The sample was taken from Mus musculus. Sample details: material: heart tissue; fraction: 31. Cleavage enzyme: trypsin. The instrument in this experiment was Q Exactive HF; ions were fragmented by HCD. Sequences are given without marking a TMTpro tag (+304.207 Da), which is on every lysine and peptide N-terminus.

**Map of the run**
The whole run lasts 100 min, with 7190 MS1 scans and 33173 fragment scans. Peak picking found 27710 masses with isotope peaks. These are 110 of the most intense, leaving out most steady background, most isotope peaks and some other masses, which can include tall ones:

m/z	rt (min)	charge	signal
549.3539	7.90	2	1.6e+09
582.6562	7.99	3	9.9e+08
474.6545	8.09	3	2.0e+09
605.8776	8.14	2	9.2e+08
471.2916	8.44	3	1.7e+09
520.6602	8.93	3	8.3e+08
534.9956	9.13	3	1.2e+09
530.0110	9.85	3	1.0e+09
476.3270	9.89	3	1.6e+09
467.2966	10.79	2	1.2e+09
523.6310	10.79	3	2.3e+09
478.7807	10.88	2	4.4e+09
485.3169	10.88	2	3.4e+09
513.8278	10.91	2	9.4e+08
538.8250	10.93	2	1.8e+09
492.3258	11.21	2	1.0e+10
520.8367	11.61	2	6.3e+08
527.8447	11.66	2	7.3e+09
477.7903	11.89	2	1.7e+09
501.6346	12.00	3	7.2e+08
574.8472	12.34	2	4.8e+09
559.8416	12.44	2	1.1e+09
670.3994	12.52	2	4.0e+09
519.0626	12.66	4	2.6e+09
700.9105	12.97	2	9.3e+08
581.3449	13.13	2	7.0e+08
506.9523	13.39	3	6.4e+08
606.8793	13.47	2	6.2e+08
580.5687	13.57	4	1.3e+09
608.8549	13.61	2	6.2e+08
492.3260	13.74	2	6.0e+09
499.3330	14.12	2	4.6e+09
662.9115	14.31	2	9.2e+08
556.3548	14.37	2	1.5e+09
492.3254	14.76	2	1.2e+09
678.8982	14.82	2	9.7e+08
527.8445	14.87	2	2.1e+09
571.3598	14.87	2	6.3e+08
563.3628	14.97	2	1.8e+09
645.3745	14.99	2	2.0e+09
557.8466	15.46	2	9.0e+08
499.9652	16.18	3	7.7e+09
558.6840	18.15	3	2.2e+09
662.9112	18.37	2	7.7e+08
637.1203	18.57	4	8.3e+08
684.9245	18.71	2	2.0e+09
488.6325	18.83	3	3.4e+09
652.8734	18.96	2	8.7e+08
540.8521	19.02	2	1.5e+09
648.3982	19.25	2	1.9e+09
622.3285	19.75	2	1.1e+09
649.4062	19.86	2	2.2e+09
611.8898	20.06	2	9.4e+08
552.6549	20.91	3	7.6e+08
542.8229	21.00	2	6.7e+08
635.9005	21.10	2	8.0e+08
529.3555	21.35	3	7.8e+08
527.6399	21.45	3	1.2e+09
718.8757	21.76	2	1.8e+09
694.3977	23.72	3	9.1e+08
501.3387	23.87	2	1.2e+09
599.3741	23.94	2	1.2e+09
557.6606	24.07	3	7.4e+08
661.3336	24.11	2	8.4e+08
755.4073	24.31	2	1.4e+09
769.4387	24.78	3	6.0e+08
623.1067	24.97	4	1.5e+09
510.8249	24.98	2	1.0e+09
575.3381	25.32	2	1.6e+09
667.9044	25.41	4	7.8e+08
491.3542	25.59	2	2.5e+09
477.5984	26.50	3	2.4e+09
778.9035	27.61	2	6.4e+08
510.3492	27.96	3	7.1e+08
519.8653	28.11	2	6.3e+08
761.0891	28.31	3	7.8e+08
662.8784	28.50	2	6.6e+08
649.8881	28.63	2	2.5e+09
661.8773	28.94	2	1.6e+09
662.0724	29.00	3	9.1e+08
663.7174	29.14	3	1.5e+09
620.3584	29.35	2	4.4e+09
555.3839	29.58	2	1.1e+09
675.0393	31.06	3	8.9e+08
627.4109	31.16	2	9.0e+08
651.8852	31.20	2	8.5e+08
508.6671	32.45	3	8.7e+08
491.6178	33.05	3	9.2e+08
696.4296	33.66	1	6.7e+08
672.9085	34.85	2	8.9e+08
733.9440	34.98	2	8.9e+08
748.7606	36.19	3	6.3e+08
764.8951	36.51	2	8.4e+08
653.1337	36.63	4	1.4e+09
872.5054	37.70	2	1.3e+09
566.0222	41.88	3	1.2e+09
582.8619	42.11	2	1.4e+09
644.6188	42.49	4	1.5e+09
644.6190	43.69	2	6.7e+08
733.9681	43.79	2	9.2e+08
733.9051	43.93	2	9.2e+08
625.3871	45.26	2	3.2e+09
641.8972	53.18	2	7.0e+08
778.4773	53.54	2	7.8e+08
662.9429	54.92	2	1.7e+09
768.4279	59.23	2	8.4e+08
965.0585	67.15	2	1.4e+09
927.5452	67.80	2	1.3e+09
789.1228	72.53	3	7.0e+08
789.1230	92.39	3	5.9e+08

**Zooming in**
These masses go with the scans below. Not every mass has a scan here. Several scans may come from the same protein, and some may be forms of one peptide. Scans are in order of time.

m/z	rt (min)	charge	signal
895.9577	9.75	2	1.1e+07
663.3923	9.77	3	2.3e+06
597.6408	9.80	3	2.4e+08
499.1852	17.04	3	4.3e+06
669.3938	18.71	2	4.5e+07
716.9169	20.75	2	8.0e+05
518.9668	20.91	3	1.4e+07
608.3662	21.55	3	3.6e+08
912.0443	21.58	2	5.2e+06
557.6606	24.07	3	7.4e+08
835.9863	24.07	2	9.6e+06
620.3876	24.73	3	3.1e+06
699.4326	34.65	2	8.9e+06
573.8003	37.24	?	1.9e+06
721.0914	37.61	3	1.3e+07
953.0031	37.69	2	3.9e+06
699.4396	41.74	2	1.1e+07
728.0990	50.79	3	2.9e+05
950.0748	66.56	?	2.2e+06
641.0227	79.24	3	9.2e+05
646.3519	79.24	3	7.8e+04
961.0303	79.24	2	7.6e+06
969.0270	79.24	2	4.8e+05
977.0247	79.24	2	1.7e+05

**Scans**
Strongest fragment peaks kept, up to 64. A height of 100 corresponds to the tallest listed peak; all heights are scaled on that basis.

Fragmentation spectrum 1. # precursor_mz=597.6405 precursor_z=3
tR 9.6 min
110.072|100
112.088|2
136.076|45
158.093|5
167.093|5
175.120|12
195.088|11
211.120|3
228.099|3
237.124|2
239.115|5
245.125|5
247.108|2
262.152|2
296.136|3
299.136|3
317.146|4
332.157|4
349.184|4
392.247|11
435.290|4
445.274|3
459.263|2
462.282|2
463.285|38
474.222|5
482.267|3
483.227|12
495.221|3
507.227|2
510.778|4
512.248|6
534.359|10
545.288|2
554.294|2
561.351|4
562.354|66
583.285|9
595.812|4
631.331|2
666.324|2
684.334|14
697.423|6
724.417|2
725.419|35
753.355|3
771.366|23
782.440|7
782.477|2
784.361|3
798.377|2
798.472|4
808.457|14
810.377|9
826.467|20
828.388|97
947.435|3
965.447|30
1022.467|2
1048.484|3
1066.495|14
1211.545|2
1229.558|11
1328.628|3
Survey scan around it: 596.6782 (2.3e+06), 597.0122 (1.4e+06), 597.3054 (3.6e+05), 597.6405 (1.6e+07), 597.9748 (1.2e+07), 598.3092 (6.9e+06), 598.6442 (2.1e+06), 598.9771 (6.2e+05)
Fragment annotation:
* 175.12 = y1 +R
* 262.15 = y2 +S
* 349.18 = y3 +S
* 512.25 = y4 +Y
* 583.29 = y5 +A
* 684.33 = y6 +T
* 771.37 = y7 +S
* 828.39 = y8 +G
* 965.45 = y9 +H
* 483.23 = y9^2
* 1066.50 = y10 +T
* 1229.56 = y11 +Y
* 1328.63 = y12 +V
* 392.25 = b1 +S
* 463.29 = b2 +A
* 562.35 = b3 +V
* 725.42 = b4 +Y
* 826.47 = b5 +T
* 482.27 = b6^2 +H
* 510.78 = b7^2 +G
* 554.29 = b8^2 +S
* 158.09 = y1-17
* 245.13 = y2-17
* 332.16 = y3-17
* 495.22 = y4-17
* 666.32 = y6-18
* 753.36 = y7-18
* 810.38 = y8-18
* 947.44 = y9-18
* 474.22 = y9-18^2
* 1048.48 = y10-18
* 1211.55 = y11-18
* 445.27 = b2-18
* 808.46 = b5-18
* 545.29 = b8-18^2
* 595.81 = b9-18^2
* 631.33 = b10-18^2
* 435.29 = a2
* 534.36 = a3
* 697.42 = a4
* 798.47 = a5
* 167.09 = HG-28 internal
* 195.09 = HG internal
* 211.12 = TH-28 internal
* 239.12 = TH internal
* 296.14 = THG internal
* 317.15 = GSTA internal
* 110.07 = H immonium
* 112.09 = R-17 immonium
* 136.08 = Y immonium
Candidate sequences:
#1 SAVYTHGSTAYSSR | 0.99

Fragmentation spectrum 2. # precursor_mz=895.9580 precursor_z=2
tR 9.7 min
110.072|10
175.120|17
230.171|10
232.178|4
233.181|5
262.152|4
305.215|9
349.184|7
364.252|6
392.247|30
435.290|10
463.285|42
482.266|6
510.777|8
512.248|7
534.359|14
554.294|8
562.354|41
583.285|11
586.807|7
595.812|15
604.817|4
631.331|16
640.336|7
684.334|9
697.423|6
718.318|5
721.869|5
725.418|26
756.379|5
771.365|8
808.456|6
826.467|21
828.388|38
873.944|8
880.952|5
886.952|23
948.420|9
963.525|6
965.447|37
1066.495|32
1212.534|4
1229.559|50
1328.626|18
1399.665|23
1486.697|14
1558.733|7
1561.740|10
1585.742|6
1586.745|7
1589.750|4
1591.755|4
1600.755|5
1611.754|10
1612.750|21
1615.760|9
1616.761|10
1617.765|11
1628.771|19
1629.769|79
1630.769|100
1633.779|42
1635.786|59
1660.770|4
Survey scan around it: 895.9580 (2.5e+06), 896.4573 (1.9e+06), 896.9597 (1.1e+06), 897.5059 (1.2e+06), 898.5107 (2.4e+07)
The same neutral mass as scan 1, at another charge and at about the same time. The peaks in common include that scan's y5, y6, y7, y8, y9, y10, y11 and y12.
Fragment annotation:
* 175.12 = y1 +R
* 262.15 = y2 +S
* 349.18 = y3 +S
* 512.25 = y4 +Y
* 583.29 = y5 +A
* 684.33 = y6 +T
* 771.37 = y7 +S
* 828.39 = y8 +G
* 965.45 = y9 +H
* 1066.50 = y10 +T
* 1229.56 = y11 +Y
* 1328.63 = y12 +V
* 1399.67 = y13 +A
* 392.25 = b1 +S
* 463.29 = b2 +A
* 562.35 = b3 +V
* 725.42 = b4 +Y
* 826.47 = b5 +T
* 963.53 = b6 +H
* 510.78 = b7^2 +G
* 554.29 = b8^2 +S
* 604.82 = b9^2 +T
* 640.34 = b10^2 +A
* 721.87 = b11^2 +Y
* 948.42 = y9-17
* 1212.53 = y11-17
* 808.46 = b5-18
* 595.81 = b9-18^2
* 631.33 = b10-18^2
* 756.38 = b12-18^2
* 364.25 = a1
* 435.29 = a2
* 534.36 = a3
* 697.42 = a4
* 886.95 = parent-18^2
* 110.07 = H immonium
* 305.22 = tag ion
Candidate sequences:
#1 SAVYTHGSTAYSSR | 0.99

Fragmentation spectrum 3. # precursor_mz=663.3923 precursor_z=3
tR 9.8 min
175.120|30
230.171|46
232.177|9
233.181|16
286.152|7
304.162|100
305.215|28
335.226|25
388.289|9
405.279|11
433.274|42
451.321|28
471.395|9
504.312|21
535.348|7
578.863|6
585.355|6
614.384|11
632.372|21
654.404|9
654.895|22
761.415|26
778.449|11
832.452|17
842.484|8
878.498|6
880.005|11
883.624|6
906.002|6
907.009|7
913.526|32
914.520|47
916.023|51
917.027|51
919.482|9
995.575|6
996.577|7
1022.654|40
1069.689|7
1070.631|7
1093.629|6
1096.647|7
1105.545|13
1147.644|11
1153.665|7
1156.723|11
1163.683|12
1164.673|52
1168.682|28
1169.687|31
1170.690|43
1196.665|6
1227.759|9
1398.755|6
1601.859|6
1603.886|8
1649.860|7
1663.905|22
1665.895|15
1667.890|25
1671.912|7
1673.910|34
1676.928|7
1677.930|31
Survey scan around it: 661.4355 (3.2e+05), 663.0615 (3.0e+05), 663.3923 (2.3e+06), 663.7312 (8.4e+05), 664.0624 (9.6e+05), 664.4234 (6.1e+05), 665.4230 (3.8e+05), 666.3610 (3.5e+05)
Fragment annotation:
* 451.32 = y1 +K
* 883.62 = y2 +K
* 1069.69 = y4 +GE
* 535.35 = y4^2
* 1156.72 = y5 +S
* 578.86 = y5^2
* 1227.76 = y6 +A
* 614.38 = y6^2
* 778.45 = y9^2 +AQE
* 433.27 = b1 +Q
* 504.31 = b2 +A
* 632.37 = b3 +Q
* 761.42 = b4 +E
* 832.45 = b5 +A
* 919.48 = b6 +S
* 1105.55 = b8 +GE
* 405.28 = a1
* 305.22 = tag ion
Candidate sequences:
#1 QAQEASGEKK | 0.99

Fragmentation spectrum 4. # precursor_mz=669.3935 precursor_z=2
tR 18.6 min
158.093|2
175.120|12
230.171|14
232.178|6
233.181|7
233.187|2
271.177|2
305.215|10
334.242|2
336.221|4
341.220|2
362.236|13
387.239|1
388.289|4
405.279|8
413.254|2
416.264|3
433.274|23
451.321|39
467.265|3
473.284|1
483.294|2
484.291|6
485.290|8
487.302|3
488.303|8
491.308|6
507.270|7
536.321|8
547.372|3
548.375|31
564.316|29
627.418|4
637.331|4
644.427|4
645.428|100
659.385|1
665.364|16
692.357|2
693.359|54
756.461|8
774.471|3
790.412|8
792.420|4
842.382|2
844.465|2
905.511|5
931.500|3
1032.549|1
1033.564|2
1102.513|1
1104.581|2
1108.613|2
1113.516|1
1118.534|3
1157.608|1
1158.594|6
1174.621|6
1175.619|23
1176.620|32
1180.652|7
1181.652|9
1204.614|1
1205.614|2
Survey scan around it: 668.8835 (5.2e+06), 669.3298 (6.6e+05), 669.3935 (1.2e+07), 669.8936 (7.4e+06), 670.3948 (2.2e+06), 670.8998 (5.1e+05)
Fragment annotation:
* 451.32 = y1 +K
* 548.38 = y2 +P
* 645.43 = y3 +P
* 774.47 = y4 +E
* 905.51 = y5 +M
* 362.24 = b1 +G
* 433.27 = b2 +A
* 564.32 = b3 +M
* 693.36 = b4 +E
* 790.41 = b5 +P
* 627.42 = y3-18
* 756.46 = y4-18
* 334.24 = a1
* 405.28 = a2
* 536.32 = a3
* 665.36 = a4
* 305.22 = tag ion
Candidate sequences:
#1 GAMEPPK | 0.99
Another precursor seems to contribute: TSGGAGGLGSLR [z=2] - y1 175.12, y7 659.39, b7 792.42, y10 844.47, y11 931.50

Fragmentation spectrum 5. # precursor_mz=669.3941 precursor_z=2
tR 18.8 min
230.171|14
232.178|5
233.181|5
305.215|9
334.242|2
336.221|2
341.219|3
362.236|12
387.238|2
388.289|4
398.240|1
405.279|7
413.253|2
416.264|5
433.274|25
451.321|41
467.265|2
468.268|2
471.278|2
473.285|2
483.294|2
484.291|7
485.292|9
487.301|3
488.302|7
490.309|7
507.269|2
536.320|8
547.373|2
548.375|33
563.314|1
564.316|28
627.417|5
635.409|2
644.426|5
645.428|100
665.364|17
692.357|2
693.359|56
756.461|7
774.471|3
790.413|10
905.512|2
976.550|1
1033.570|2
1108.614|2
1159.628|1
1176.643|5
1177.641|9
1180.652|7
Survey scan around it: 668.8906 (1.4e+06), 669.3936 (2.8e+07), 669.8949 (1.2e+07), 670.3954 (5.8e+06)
The same precursor as scan 4 and at about the same time. Shared peaks include scan 4's b3, b4, b5, y1, y2, y3, y4 and y5.
Fragment annotation:
* 451.32 = y1 +K
* 548.38 = y2 +P
* 645.43 = y3 +P
* 774.47 = y4 +E
* 905.51 = y5 +M
* 976.55 = y6 +A
* 362.24 = b1 +G
* 433.27 = b2 +A
* 564.32 = b3 +M
* 693.36 = b4 +E
* 790.41 = b5 +P
* 627.42 = y3-18
* 756.46 = y4-18
* 334.24 = a1
* 405.28 = a2
* 536.32 = a3
* 665.36 = a4
* 305.22 = tag ion
Candidate sequences:
#1 GAMEPPK | 0.99

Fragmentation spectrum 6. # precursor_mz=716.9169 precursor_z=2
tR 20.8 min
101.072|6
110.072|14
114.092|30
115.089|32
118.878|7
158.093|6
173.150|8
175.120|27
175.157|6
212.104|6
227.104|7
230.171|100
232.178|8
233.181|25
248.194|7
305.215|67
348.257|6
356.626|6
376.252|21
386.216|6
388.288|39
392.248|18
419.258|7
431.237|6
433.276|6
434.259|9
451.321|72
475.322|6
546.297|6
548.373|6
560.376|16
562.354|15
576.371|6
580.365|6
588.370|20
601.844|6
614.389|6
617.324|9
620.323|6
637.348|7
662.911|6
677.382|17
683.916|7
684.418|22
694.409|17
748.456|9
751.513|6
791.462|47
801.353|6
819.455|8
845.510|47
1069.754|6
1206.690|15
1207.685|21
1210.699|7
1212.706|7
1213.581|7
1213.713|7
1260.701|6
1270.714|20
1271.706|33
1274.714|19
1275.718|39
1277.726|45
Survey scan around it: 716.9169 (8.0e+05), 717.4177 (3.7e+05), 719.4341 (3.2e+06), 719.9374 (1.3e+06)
Fragment annotation:
* 451.32 = y1 +K
* 614.39 = y2 +Y
* 376.25 = b1 +A
* 475.32 = b2 +V
* 562.35 = b3 +S
* 677.38 = b4 +D
* 819.46 = b6 +AA
* 348.26 = a1
* 791.46 = a6
* 305.22 = tag ion
Candidate sequences:
#1 AVSDAAYK | 0.70

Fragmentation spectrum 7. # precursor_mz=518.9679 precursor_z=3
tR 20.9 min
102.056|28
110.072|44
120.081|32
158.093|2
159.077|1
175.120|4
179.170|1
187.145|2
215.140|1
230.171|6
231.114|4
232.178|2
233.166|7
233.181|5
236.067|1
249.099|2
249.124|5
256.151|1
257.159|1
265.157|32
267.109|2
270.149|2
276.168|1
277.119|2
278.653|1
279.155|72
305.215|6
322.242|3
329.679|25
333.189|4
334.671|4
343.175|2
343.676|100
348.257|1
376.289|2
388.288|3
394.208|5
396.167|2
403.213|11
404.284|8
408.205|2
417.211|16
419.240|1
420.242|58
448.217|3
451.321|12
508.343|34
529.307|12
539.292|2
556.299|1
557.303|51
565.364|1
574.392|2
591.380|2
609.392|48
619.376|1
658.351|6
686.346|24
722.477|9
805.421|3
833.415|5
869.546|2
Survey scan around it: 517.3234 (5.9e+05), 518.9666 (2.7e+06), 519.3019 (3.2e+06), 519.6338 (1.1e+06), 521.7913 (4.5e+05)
Fragment annotation:
* 451.32 = y1 +K
* 508.34 = y2 +G
* 609.39 = y3 +T
* 722.48 = y4 +I
* 869.55 = y5 +F
* 420.24 = b1 +D
* 557.30 = b2 +H
* 279.16 = b2^2
* 686.35 = b3 +E
* 343.68 = b3^2
* 833.42 = b4 +F
* 417.21 = b4^2
* 591.38 = y3-18
* 539.29 = b2-18
* 270.15 = b2-18^2
* 334.67 = b3-18^2
* 408.21 = b4-18^2
* 529.31 = a2
* 658.35 = a3
* 805.42 = a4
* 159.08 = TG internal
* 187.15 = IT-28 internal
* 215.14 = IT internal
* 249.10 = HE-18 internal
* 249.12 = EF-28 internal
* 267.11 = HE internal
* 277.12 = EF internal
* 102.06 = E immonium
* 110.07 = H immonium
* 120.08 = F immonium
* 305.22 = tag ion
Candidate sequences:
#1 DHEFITGK | 0.99

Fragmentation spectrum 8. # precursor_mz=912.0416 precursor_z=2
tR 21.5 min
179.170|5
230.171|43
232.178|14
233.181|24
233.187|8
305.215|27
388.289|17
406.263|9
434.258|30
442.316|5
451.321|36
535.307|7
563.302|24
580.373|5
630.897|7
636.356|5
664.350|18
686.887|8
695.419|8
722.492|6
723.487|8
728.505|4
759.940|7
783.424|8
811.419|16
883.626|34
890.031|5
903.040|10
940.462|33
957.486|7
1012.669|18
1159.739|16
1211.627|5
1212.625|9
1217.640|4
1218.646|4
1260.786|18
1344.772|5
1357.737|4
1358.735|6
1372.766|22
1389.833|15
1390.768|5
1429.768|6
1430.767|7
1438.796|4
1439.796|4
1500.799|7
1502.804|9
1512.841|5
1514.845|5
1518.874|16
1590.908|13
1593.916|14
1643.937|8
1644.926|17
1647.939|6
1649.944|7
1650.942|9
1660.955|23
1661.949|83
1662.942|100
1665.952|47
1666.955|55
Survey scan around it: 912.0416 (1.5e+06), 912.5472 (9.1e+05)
Fragment annotation:
* 451.32 = y1 +K
* 883.63 = y2 +K
* 1012.67 = y3 +E
* 1159.74 = y4 +F
* 580.37 = y4^2
* 1260.79 = y5 +T
* 630.90 = y5^2
* 1389.83 = y6 +E
* 695.42 = y6^2
* 434.26 = b1 +E
* 563.30 = b2 +E
* 664.35 = b3 +T
* 811.42 = b4 +F
* 940.46 = b5 +E
* 1372.77 = b6 +K
* 686.89 = b6^2
* 406.26 = a1
* 535.31 = a2
* 636.36 = a3
* 783.42 = a4
* 1344.77 = a6
* 903.04 = parent-18^2
* 305.22 = tag ion
Candidate sequences:
#1 EETFEKK | 0.99

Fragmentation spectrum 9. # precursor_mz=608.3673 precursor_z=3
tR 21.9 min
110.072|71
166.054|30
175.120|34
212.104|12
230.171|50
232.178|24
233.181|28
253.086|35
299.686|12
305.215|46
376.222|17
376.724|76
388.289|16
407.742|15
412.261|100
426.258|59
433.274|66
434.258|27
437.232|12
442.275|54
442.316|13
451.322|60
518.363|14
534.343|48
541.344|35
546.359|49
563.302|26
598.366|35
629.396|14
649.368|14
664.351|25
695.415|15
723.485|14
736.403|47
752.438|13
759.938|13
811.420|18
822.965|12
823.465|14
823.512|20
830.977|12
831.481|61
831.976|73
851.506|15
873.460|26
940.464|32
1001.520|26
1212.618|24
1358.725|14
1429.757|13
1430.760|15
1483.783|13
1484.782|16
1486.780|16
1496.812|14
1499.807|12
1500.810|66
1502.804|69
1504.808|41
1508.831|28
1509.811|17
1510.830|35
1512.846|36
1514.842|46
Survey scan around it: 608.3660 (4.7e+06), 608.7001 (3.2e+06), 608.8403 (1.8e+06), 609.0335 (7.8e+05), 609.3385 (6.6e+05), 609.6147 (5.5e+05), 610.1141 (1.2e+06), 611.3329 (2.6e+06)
The same neutral mass as scan 8, in a different charge state and at about the same time. Shared peaks include scan 8's b1, b2, b3, b4, b5, y1 and y6^2.
Fragment annotation:
* 451.32 = y1 +K
* 442.32 = y2^2 +K
* 695.42 = y6^2
* 434.26 = b1 +E
* 563.30 = b2 +E
* 664.35 = b3 +T
* 811.42 = b4 +F
* 940.46 = b5 +E
* 305.22 = tag ion
Candidate sequences:
#1 EETFEKK | 0.90

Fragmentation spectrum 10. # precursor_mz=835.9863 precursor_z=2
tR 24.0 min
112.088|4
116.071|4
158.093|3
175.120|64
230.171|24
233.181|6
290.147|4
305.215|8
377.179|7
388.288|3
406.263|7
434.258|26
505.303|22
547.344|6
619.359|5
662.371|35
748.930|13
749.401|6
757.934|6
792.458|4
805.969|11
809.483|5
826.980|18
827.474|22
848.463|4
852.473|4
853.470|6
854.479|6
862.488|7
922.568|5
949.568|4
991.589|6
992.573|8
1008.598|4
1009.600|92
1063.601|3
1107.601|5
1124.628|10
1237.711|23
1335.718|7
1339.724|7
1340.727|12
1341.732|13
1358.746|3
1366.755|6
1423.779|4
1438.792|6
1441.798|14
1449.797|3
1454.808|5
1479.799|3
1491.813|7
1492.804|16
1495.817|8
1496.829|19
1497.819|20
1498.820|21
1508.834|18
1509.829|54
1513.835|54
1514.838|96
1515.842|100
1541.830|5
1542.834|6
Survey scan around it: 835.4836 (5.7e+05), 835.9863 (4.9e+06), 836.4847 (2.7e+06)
Fragment annotation:
* 175.12 = y1 +R
* 290.15 = y2 +D
* 377.18 = y3 +S
* 809.48 = y4 +K
* 922.57 = y5 +L
* 1009.60 = y6 +S
* 505.30 = y6^2
* 1124.63 = y7 +D
* 1237.71 = y8 +L
* 619.36 = y8^2
* 434.26 = b1 +E
* 547.34 = b2 +L
* 662.37 = b3 +D
* 749.40 = b4 +S
* 862.49 = b5 +L
* 748.93 = b8^2 +KSD
* 158.09 = y1-17
* 792.46 = y4-17
* 991.59 = y6-18
* 992.57 = y6-17
* 1107.60 = y7-17
* 406.26 = a1
* 826.98 = parent-18^2
* 827.47 = parent-17^2
* 112.09 = R-17 immonium
* 305.22 = tag ion
Candidate sequences:
#1 ELDSLKSDR | 0.99

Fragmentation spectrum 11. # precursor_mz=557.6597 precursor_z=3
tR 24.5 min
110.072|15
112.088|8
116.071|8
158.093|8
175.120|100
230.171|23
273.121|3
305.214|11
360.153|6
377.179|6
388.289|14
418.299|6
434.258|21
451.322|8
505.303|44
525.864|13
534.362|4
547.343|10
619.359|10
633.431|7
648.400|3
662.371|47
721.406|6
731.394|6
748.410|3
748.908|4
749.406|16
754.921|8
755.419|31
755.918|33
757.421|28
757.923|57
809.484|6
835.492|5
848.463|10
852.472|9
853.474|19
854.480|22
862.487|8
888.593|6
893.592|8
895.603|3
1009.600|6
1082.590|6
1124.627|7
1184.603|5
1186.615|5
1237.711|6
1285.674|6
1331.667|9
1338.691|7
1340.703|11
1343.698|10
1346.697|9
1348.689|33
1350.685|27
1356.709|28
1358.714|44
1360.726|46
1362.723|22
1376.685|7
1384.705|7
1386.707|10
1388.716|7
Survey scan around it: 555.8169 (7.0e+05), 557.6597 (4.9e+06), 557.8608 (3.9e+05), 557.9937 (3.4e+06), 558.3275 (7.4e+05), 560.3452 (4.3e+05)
Same neutral mass as scan 10, at another charge and at about the same time. The peaks in common include scan 10's y1, y3, y4, y6, y6^2, y7, y8 and y8^2.
Fragment annotation:
* 175.12 = y1 +R
* 377.18 = y3 +SD
* 809.48 = y4 +K
* 1009.60 = y6 +SL
* 505.30 = y6^2
* 1124.63 = y7 +D
* 1237.71 = y8 +L
* 619.36 = y8^2
* 434.26 = b1 +E
* 547.34 = b2 +L
* 662.37 = b3 +D
* 749.41 = b4 +S
* 862.49 = b5 +L
* 158.09 = y1-17
* 273.12 = y2-17
* 360.15 = y3-17
* 731.39 = b4-18
* 721.41 = a4
* 633.43 = SLK internal
* 112.09 = R-17 immonium
* 305.21 = tag ion
Candidate sequences:
#1 ELDSLKSDR | 0.99

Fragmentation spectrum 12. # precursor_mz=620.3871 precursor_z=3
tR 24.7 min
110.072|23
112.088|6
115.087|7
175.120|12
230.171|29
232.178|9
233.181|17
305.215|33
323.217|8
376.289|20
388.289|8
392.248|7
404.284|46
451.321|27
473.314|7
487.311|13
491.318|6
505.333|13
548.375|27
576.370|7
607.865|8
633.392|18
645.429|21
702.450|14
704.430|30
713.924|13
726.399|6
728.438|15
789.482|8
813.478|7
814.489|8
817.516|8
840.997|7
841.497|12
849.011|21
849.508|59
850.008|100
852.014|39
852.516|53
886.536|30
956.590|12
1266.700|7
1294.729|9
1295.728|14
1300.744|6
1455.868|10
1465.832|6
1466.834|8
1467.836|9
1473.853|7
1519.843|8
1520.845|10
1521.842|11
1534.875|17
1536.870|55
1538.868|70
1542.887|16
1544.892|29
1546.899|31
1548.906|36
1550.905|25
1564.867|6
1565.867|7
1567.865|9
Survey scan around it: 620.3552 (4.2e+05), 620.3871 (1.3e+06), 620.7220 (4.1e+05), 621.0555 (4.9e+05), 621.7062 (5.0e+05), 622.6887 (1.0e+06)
Fragment annotation:
* 451.32 = y1 +K
* 548.38 = y2 +P
* 645.43 = y3 +P
* 323.22 = y3^2
* 702.45 = y4 +G
* 789.48 = y5 +S
* 886.54 = y6 +P
* 1455.87 = y12
* 728.44 = y12^2
* 404.28 = b1 +V
* 505.33 = b2 +T
* 576.37 = b3 +A
* 633.39 = b4 +G
* 704.43 = b5 +A
* 817.52 = b6 +L
* 487.31 = b7^2 +R
* 607.87 = b10^2 +PSG
* 956.59 = b7-17
* 376.29 = a1
* 112.09 = R-17 immonium
* 305.22 = tag ion
Candidate sequences:
#1 VTAGALRPSGPPK | 0.99

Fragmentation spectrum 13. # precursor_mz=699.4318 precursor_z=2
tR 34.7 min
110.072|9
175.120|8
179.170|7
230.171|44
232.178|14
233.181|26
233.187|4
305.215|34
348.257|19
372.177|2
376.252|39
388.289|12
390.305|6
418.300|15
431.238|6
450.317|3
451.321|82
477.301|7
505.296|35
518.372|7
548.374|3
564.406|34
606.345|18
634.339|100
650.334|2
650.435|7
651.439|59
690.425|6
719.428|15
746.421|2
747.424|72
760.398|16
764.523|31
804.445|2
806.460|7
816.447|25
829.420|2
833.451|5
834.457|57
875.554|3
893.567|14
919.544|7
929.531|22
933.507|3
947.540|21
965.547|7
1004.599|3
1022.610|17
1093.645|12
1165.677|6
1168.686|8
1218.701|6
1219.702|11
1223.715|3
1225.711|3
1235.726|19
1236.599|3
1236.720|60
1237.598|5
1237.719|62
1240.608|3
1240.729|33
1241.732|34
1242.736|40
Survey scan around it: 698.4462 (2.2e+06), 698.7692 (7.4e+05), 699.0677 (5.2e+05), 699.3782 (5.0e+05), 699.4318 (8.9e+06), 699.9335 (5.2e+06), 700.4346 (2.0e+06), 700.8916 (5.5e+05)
Fragment annotation:
* 451.32 = y1 +K
* 564.41 = y2 +L
* 651.44 = y3 +S
* 764.52 = y4 +L
* 893.57 = y5 +E
* 1022.61 = y6 +E
* 376.25 = b1 +A
* 505.30 = b2 +E
* 634.34 = b3 +E
* 747.42 = b4 +L
* 834.46 = b5 +S
* 947.54 = b6 +L
* 875.55 = y5-18
* 1004.60 = y6-18
* 816.45 = b5-18
* 929.53 = b6-18
* 348.26 = a1
* 477.30 = a2
* 606.35 = a3
* 719.43 = a4
* 806.46 = a5
* 919.54 = a6
* 690.43 = parent-18^2
* 372.18 = EEL internal
* 305.22 = tag ion
Candidate sequences:
#1 AEELSLK | 0.99

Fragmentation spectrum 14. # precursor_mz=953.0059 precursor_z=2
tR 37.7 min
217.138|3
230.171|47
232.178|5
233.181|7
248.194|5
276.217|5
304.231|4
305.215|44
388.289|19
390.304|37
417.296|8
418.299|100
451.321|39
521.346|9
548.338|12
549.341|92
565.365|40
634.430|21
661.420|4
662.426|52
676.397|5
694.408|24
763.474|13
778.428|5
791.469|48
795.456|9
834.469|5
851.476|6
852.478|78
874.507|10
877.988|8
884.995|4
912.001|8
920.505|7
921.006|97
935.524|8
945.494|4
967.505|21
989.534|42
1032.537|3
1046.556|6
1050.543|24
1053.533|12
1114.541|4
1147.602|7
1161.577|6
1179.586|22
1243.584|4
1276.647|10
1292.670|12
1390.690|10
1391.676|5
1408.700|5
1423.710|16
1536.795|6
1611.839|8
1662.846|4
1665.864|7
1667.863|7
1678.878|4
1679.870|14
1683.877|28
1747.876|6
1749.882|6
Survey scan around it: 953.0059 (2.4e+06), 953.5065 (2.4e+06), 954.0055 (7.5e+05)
Fragment annotation:
* 451.32 = y1 +K
* 565.37 = y2 +N
* 694.41 = y3 +E
* 795.46 = y4 +T
* 852.48 = y5 +G
* 967.51 = y6 +D
* 1114.54 = y7 +M[+15.9949]
* 1243.58 = y8 +E
* 418.30 = b1 +L
* 549.34 = b2 +M
* 662.43 = b3 +I
* 791.47 = b4 +E
* 1053.53 = b6 +M[+15.9949]D
* 548.34 = y2-17
* 676.40 = y3-18
* 778.43 = y4-17
* 834.47 = y5-18
* 1050.54 = y7-64
* 1179.59 = y8-64
* 1292.67 = y9-64
* 1423.71 = y10-64
* 874.51 = b5-64
* 989.53 = b6-64
* 1046.56 = b7-64
* 1147.60 = b8-64
* 1276.65 = b9-64
* 1390.69 = b10-64
* 390.30 = a1
* 521.35 = a2
* 634.43 = a3
* 763.47 = a4
* 921.01 = parent-64^2
* 305.22 = tag ion
Candidate sequences:
#1 LMIEM[+15.9949]DGTENK | 0.99

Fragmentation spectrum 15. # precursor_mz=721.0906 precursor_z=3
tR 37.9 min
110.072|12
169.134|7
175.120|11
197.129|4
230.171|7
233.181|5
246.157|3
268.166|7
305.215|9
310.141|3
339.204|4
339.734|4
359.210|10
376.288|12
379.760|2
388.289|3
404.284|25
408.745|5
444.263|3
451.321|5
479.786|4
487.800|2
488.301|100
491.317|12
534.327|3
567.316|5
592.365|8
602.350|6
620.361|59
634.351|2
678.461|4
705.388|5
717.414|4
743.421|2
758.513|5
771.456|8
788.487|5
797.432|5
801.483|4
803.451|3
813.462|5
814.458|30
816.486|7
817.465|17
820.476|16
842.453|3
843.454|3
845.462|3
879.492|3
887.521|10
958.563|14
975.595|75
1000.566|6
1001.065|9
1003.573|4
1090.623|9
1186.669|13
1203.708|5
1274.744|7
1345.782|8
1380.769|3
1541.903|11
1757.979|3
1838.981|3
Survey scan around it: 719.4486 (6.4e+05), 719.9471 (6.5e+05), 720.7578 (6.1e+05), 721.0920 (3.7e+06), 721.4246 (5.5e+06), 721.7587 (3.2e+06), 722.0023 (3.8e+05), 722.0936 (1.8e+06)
Fragment annotation:
* 175.12 = y1 +R
* 246.16 = y2 +A
* 678.46 = y3 +K
* 339.73 = y3^2
* 975.60 = y6 +PAE
* 488.30 = y6^2
* 1090.62 = y7 +D
* 1203.71 = y8 +L
* 1274.74 = y9 +A
* 1345.78 = y10 +A
* 1541.90 = y12 +PV
* 771.46 = y12^2
* 1757.98 = y14 +SE
* 879.49 = y14^2
* 404.28 = b1 +V
* 491.32 = b2 +S
* 620.36 = b3 +E
* 717.41 = b4 +P
* 816.49 = b5 +V
* 887.52 = b6 +A
* 958.56 = b7 +A
* 1186.67 = b9 +LD
* 479.79 = y6-17^2
* 376.29 = a1
* 592.37 = a3
* 788.49 = a5
* 169.13 = PV-28 internal
* 197.13 = PV internal
* 268.17 = PVA internal
* 339.20 = PVAA internal
* 567.32 = PVAALD internal
* 801.48 = PAEKA internal
* 305.22 = tag ion
Candidate sequences:
#1 VSEPVAALDPAEKAR | 0.99

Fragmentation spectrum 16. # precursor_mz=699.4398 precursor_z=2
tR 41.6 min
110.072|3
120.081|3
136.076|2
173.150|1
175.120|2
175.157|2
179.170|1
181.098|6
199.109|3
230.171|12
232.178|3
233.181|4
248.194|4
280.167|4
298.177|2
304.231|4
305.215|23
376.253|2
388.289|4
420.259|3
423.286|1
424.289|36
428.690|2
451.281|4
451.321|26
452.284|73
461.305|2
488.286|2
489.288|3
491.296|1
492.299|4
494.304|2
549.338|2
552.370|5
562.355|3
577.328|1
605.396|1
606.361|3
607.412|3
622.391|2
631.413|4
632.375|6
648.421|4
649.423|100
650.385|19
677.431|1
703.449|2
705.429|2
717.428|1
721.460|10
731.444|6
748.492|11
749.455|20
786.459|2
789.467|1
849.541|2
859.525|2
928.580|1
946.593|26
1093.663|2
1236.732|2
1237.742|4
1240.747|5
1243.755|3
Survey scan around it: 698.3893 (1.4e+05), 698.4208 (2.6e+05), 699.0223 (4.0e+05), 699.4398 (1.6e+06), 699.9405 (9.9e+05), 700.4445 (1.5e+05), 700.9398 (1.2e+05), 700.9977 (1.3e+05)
Fragment annotation:
* 451.32 = y1 +K
* 552.37 = y2 +T
* 649.42 = y3 +P
* 748.49 = y4 +V
* 849.54 = y5 +T
* 946.59 = y6 +P
* 452.28 = b1 +F
* 549.34 = b2 +P
* 650.39 = b3 +T
* 749.46 = b4 +V
* 631.41 = y3-18
* 928.58 = y6-18
* 632.38 = b3-18
* 731.44 = b4-18
* 424.29 = a1
* 622.39 = a3
* 721.46 = a4
* 181.10 = PT-18 internal
* 199.11 = PT internal
* 280.17 = PTV-18 internal
* 298.18 = PTV internal
* 120.08 = F immonium
* 305.22 = tag ion
Candidate sequences:
#1 FPTVPTK | 0.99

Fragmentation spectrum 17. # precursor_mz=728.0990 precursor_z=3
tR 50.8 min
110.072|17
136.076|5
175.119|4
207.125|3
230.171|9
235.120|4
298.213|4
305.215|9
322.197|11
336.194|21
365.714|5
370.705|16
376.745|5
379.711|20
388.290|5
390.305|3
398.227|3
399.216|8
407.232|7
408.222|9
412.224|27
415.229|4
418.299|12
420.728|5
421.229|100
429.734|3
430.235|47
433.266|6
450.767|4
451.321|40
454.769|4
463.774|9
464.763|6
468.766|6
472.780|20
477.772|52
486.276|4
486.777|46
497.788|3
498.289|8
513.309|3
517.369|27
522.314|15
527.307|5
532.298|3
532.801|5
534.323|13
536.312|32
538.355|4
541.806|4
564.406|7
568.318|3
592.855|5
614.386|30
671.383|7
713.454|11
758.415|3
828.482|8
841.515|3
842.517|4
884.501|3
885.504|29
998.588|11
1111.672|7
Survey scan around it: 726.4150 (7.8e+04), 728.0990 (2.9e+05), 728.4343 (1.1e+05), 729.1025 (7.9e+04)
Fragment annotation:
* 451.32 = y1 +K
* 614.39 = y2 +Y
* 713.45 = y3 +V
* 828.48 = y4 +D
* 885.50 = y5 +G
* 998.59 = y6 +I
* 1111.67 = y7 +L
* 534.32 = b3 +ATG
* 671.38 = b4 +H
* 336.19 = b4^2
* 758.42 = b5 +S
* 379.71 = b5^2
* 430.24 = b6^2 +T
* 486.78 = b7^2 +L
* 536.31 = b8^2 +V
* 592.86 = b9^2 +L
* 370.71 = b5-18^2
* 421.23 = b6-18^2
* 477.77 = b7-18^2
* 527.31 = b8-18^2
* 110.07 = H immonium
* 136.08 = Y immonium
* 305.22 = tag ion
Candidate sequences:
#1 ATGHSTLVLIGDVYK | 0.99

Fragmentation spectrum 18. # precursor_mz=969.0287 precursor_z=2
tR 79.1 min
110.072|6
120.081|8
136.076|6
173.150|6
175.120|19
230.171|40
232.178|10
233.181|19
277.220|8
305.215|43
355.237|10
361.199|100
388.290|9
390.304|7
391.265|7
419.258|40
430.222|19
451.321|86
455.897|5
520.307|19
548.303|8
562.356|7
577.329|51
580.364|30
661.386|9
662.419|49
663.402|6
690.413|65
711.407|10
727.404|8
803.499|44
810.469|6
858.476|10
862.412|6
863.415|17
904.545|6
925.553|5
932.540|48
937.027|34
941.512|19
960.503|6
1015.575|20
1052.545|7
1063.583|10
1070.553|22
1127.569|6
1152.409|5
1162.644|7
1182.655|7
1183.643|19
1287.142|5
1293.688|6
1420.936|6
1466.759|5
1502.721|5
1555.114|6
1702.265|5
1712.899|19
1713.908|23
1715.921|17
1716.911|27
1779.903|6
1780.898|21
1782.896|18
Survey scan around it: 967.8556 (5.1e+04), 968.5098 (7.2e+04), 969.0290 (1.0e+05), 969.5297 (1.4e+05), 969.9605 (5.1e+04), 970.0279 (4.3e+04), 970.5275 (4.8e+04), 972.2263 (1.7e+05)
Fragment annotation:
* 451.32 = y1 +K
* 580.36 = y2 +E
* 711.41 = y3 +M
* 858.48 = y4 +F
* 419.26 = b1 +N
* 520.31 = b2 +T
* 577.33 = b3 +G
* 690.41 = b4 +I
* 803.50 = b5 +I
* 932.54 = b6 +E
* 562.36 = y2-18
* 941.51 = y5-64
* 1070.55 = y6-64
* 1183.64 = y7-64
* 1015.58 = b7-64
* 1162.64 = b8-64
* 1293.69 = b9-64
* 391.27 = a1
* 662.42 = a4
* 904.55 = a6
* 937.03 = parent-64^2
* 120.08 = F immonium
* 305.22 = tag ion
Candidate sequences:
#1 NTGIIEM[+15.9949]FMEK | 0.80
#2 NTGIIEMFM[+15.9949]EK | 0.20
The fragments leave the site open.

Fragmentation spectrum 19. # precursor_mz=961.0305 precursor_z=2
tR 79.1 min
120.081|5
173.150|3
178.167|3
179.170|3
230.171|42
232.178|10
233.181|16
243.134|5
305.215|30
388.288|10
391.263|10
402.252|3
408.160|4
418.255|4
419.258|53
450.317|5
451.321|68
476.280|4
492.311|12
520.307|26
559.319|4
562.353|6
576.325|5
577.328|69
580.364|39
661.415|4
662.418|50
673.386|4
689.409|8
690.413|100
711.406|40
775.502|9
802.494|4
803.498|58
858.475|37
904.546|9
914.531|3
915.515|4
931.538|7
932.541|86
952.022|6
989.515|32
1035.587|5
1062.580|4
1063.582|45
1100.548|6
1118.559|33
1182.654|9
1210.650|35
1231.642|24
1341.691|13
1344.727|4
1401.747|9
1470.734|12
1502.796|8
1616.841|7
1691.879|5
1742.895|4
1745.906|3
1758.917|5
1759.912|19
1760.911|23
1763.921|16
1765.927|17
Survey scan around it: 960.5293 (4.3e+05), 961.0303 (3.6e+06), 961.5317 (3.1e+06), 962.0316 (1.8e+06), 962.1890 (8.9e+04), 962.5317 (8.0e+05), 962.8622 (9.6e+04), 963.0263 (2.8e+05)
Fragment annotation:
* 451.32 = y1 +K
* 580.36 = y2 +E
* 711.41 = y3 +M
* 858.48 = y4 +F
* 989.52 = y5 +M
* 1118.56 = y6 +E
* 1231.64 = y7 +I
* 1344.73 = y8 +I
* 1401.75 = y9 +G
* 1502.80 = y10 +T
* 419.26 = b1 +N
* 520.31 = b2 +T
* 577.33 = b3 +G
* 690.41 = b4 +I
* 803.50 = b5 +I
* 932.54 = b6 +E
* 1063.58 = b7 +M
* 1210.65 = b8 +F
* 1341.69 = b9 +M
* 1470.73 = b10 +E
* 562.35 = y2-18
* 1100.55 = y6-18
* 559.32 = b3-18
* 673.39 = b4-17
* 914.53 = b6-18
* 915.52 = b6-17
* 391.26 = a1
* 492.31 = a2
* 662.42 = a4
* 775.50 = a5
* 904.55 = a6
* 1035.59 = a7
* 1182.65 = a8
* 952.02 = parent-18^2
* 243.13 = IE internal
* 408.16 = EMF internal
* 120.08 = F immonium
* 305.22 = tag ion
Candidate sequences:
#1 NTGIIEMFMEK | 0.99

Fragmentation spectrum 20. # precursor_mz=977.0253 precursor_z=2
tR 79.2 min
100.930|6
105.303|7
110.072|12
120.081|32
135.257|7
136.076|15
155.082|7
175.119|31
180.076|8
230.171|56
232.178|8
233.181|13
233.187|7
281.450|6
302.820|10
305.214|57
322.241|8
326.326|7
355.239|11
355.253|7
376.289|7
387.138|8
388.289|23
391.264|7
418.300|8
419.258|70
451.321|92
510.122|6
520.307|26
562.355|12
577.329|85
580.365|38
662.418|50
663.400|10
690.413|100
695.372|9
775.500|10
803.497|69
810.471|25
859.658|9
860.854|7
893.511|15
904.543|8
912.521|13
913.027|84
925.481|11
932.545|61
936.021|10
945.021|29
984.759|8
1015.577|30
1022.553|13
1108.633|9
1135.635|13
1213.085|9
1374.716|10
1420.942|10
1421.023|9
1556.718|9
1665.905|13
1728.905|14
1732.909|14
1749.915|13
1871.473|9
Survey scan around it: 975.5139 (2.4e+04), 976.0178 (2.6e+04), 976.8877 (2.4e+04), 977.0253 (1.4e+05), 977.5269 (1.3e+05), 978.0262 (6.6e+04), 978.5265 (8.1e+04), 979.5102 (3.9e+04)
Compared with scan 19, the neutral mass is about 31.99 Da heavier. Shared peaks include scan 19's b1, b2, b3, b4, b5, b6, y1 and y2.
Fragment annotation:
* 451.32 = y1 +K
* 580.37 = y2 +E
* 419.26 = b1 +N
* 520.31 = b2 +T
* 577.33 = b3 +G
* 690.41 = b4 +I
* 803.50 = b5 +I
* 932.55 = b6 +E
* 562.36 = y2-18
* 663.40 = y3-64
* 810.47 = y4-64
* 1015.58 = b7-64
* 391.26 = a1
* 662.42 = a4
* 775.50 = a5
* 904.54 = a6
* 945.02 = parent-64^2
* 120.08 = F immonium
* 305.21 = tag ion
Candidate sequences:
#1 NTGIIEM[+15.9949]FM[+15.9949]EK | 0.99

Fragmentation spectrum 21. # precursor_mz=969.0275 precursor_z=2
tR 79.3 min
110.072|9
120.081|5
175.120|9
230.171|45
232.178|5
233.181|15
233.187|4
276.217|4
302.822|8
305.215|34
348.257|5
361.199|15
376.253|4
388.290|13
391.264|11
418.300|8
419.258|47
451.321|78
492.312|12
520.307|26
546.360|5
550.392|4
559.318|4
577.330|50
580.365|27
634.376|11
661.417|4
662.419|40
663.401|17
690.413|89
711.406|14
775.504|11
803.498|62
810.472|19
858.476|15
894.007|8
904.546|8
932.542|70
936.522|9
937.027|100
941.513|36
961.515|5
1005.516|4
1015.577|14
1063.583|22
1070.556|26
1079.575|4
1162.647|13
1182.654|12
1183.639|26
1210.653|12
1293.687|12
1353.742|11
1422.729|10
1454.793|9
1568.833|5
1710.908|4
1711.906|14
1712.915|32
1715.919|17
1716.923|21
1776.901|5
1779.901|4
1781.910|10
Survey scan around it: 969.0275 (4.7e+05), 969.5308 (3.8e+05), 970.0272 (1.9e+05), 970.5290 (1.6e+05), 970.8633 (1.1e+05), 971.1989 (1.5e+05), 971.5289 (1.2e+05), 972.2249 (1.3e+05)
Compared with scan 20, this peptide measures about 16.00 Da lighter. Recurring here: scan 20's b1, b2, b3, b4, b5, b6, y1 and y2.
Fragment annotation:
* 451.32 = y1 +K
* 580.37 = y2 +E
* 711.41 = y3 +M
* 858.48 = y4 +F
* 1005.52 = y5 +M[+15.9949]
* 419.26 = b1 +N
* 520.31 = b2 +T
* 577.33 = b3 +G
* 690.41 = b4 +I
* 803.50 = b5 +I
* 932.54 = b6 +E
* 1079.58 = b7 +M[+15.9949]
* 941.51 = y5-64
* 1070.56 = y6-64
* 1183.64 = y7-64
* 1353.74 = y9-64
* 1454.79 = y10-64
* 559.32 = b3-18
* 1015.58 = b7-64
* 1162.65 = b8-64
* 1293.69 = b9-64
* 1422.73 = b10-64
* 391.26 = a1
* 492.31 = a2
* 662.42 = a4
* 775.50 = a5
* 904.55 = a6
* 937.03 = parent-64^2
* 120.08 = F immonium
* 305.22 = tag ion
Candidate sequences:
#1 NTGIIEM[+15.9949]FMEK | 0.98

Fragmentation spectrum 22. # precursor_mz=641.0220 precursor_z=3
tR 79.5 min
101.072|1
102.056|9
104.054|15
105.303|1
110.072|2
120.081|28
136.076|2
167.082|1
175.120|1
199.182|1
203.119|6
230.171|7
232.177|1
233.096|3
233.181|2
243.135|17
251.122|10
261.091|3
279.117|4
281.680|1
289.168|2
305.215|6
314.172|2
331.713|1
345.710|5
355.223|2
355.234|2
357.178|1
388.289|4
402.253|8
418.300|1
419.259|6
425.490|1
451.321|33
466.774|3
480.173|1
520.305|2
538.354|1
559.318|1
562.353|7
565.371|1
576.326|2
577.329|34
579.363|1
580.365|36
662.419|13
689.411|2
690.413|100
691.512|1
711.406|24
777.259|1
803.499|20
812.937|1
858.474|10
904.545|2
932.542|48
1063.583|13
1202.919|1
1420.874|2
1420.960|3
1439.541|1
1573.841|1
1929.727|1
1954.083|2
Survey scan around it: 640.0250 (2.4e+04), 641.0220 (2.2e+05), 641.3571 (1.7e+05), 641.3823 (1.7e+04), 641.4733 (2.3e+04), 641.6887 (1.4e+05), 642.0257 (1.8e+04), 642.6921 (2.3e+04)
The same neutral mass as scan 19, in a different charge state and at about the same time. The peaks in common include scan 19's b4, b5, b6, b7, y1, y2, y3 and y4.
Fragment annotation:
* 451.32 = y1 +K
* 580.37 = y2 +E
* 711.41 = y3 +M
* 858.47 = y4 +F
* 419.26 = b1 +N
* 520.31 = b2 +T
* 577.33 = b3 +G
* 690.41 = b4 +I
* 803.50 = b5 +I
* 932.54 = b6 +E
* 1063.58 = b7 +M
* 562.35 = y2-18
* 281.68 = y2-18^2
* 559.32 = b3-18
* 662.42 = a4
* 904.55 = a6
* 233.10 = EM-28 internal
* 243.14 = IE internal
* 251.12 = MF-28 internal
* 261.09 = EM internal
* 279.12 = MF internal
* 102.06 = E immonium
* 104.05 = M immonium
* 120.08 = F immonium
* 305.22 = tag ion
Candidate sequences:
#1 NTGIIEMFMEK | 0.99

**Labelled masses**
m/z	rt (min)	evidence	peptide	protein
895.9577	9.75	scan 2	SAVYTHGSTAYSSR	Myom1
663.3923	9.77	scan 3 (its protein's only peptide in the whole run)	QAQEASGEKK	Lmod1 (rests on one peptide)
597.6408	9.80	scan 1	SAVYTHGSTAYSSR	Myom1
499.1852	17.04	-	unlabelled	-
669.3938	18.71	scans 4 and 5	GAMEPPK	Myom1
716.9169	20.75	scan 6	AVSDAAYK (uncertain)	Myom1, if the peptide is right
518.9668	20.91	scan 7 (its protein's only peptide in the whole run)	DHEFITGK	Sp100 (rests on one peptide)
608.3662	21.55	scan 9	EETFEKK	Myom1
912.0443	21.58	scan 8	EETFEKK	Myom1
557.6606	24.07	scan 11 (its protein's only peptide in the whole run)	ELDSLKSDR	Bdh1 (rests on one peptide)
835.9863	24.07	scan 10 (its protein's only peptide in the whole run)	ELDSLKSDR	Bdh1 (rests on one peptide)
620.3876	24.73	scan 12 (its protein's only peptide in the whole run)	VTAGALRPSGPPK	Skt (rests on one peptide)
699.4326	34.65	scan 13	AEELSLK	Myom1
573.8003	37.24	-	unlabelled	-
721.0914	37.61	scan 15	VSEPVAALDPAEKAR	Myom1
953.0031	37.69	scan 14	LMIEM[+15.9949]DGTENK	Eno1
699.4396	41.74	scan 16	FPTVPTK	Myom1
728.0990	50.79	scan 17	ATGHSTLVLIGDVYK	Myom1
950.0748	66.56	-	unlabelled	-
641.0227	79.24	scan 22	NTGIIEMFMEK	Myom1
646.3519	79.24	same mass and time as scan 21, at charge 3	NTGIIEM[+15.9949]FMEK	Myom1
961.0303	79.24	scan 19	NTGIIEMFMEK	Myom1
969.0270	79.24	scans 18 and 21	NTGIIEM[+15.9949]FMEK	Myom1
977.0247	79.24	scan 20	NTGIIEM[+15.9949]FM[+15.9949]EK	Myom1

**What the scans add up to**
- Scans 1, 2, 4, 5, 8, 9, 13, 15, 16, 17, 18, 19, 20, 21 and 22: 8 peptides of Myomesin-1 (Myom1, Q62234). These scans cover residues 36-49, 214-220, 230-236, 578-592, 1223-1229, 1279-1289, 1307-1321 and 1655-1661 of its 1667 residues. Scan 6 may belong here too.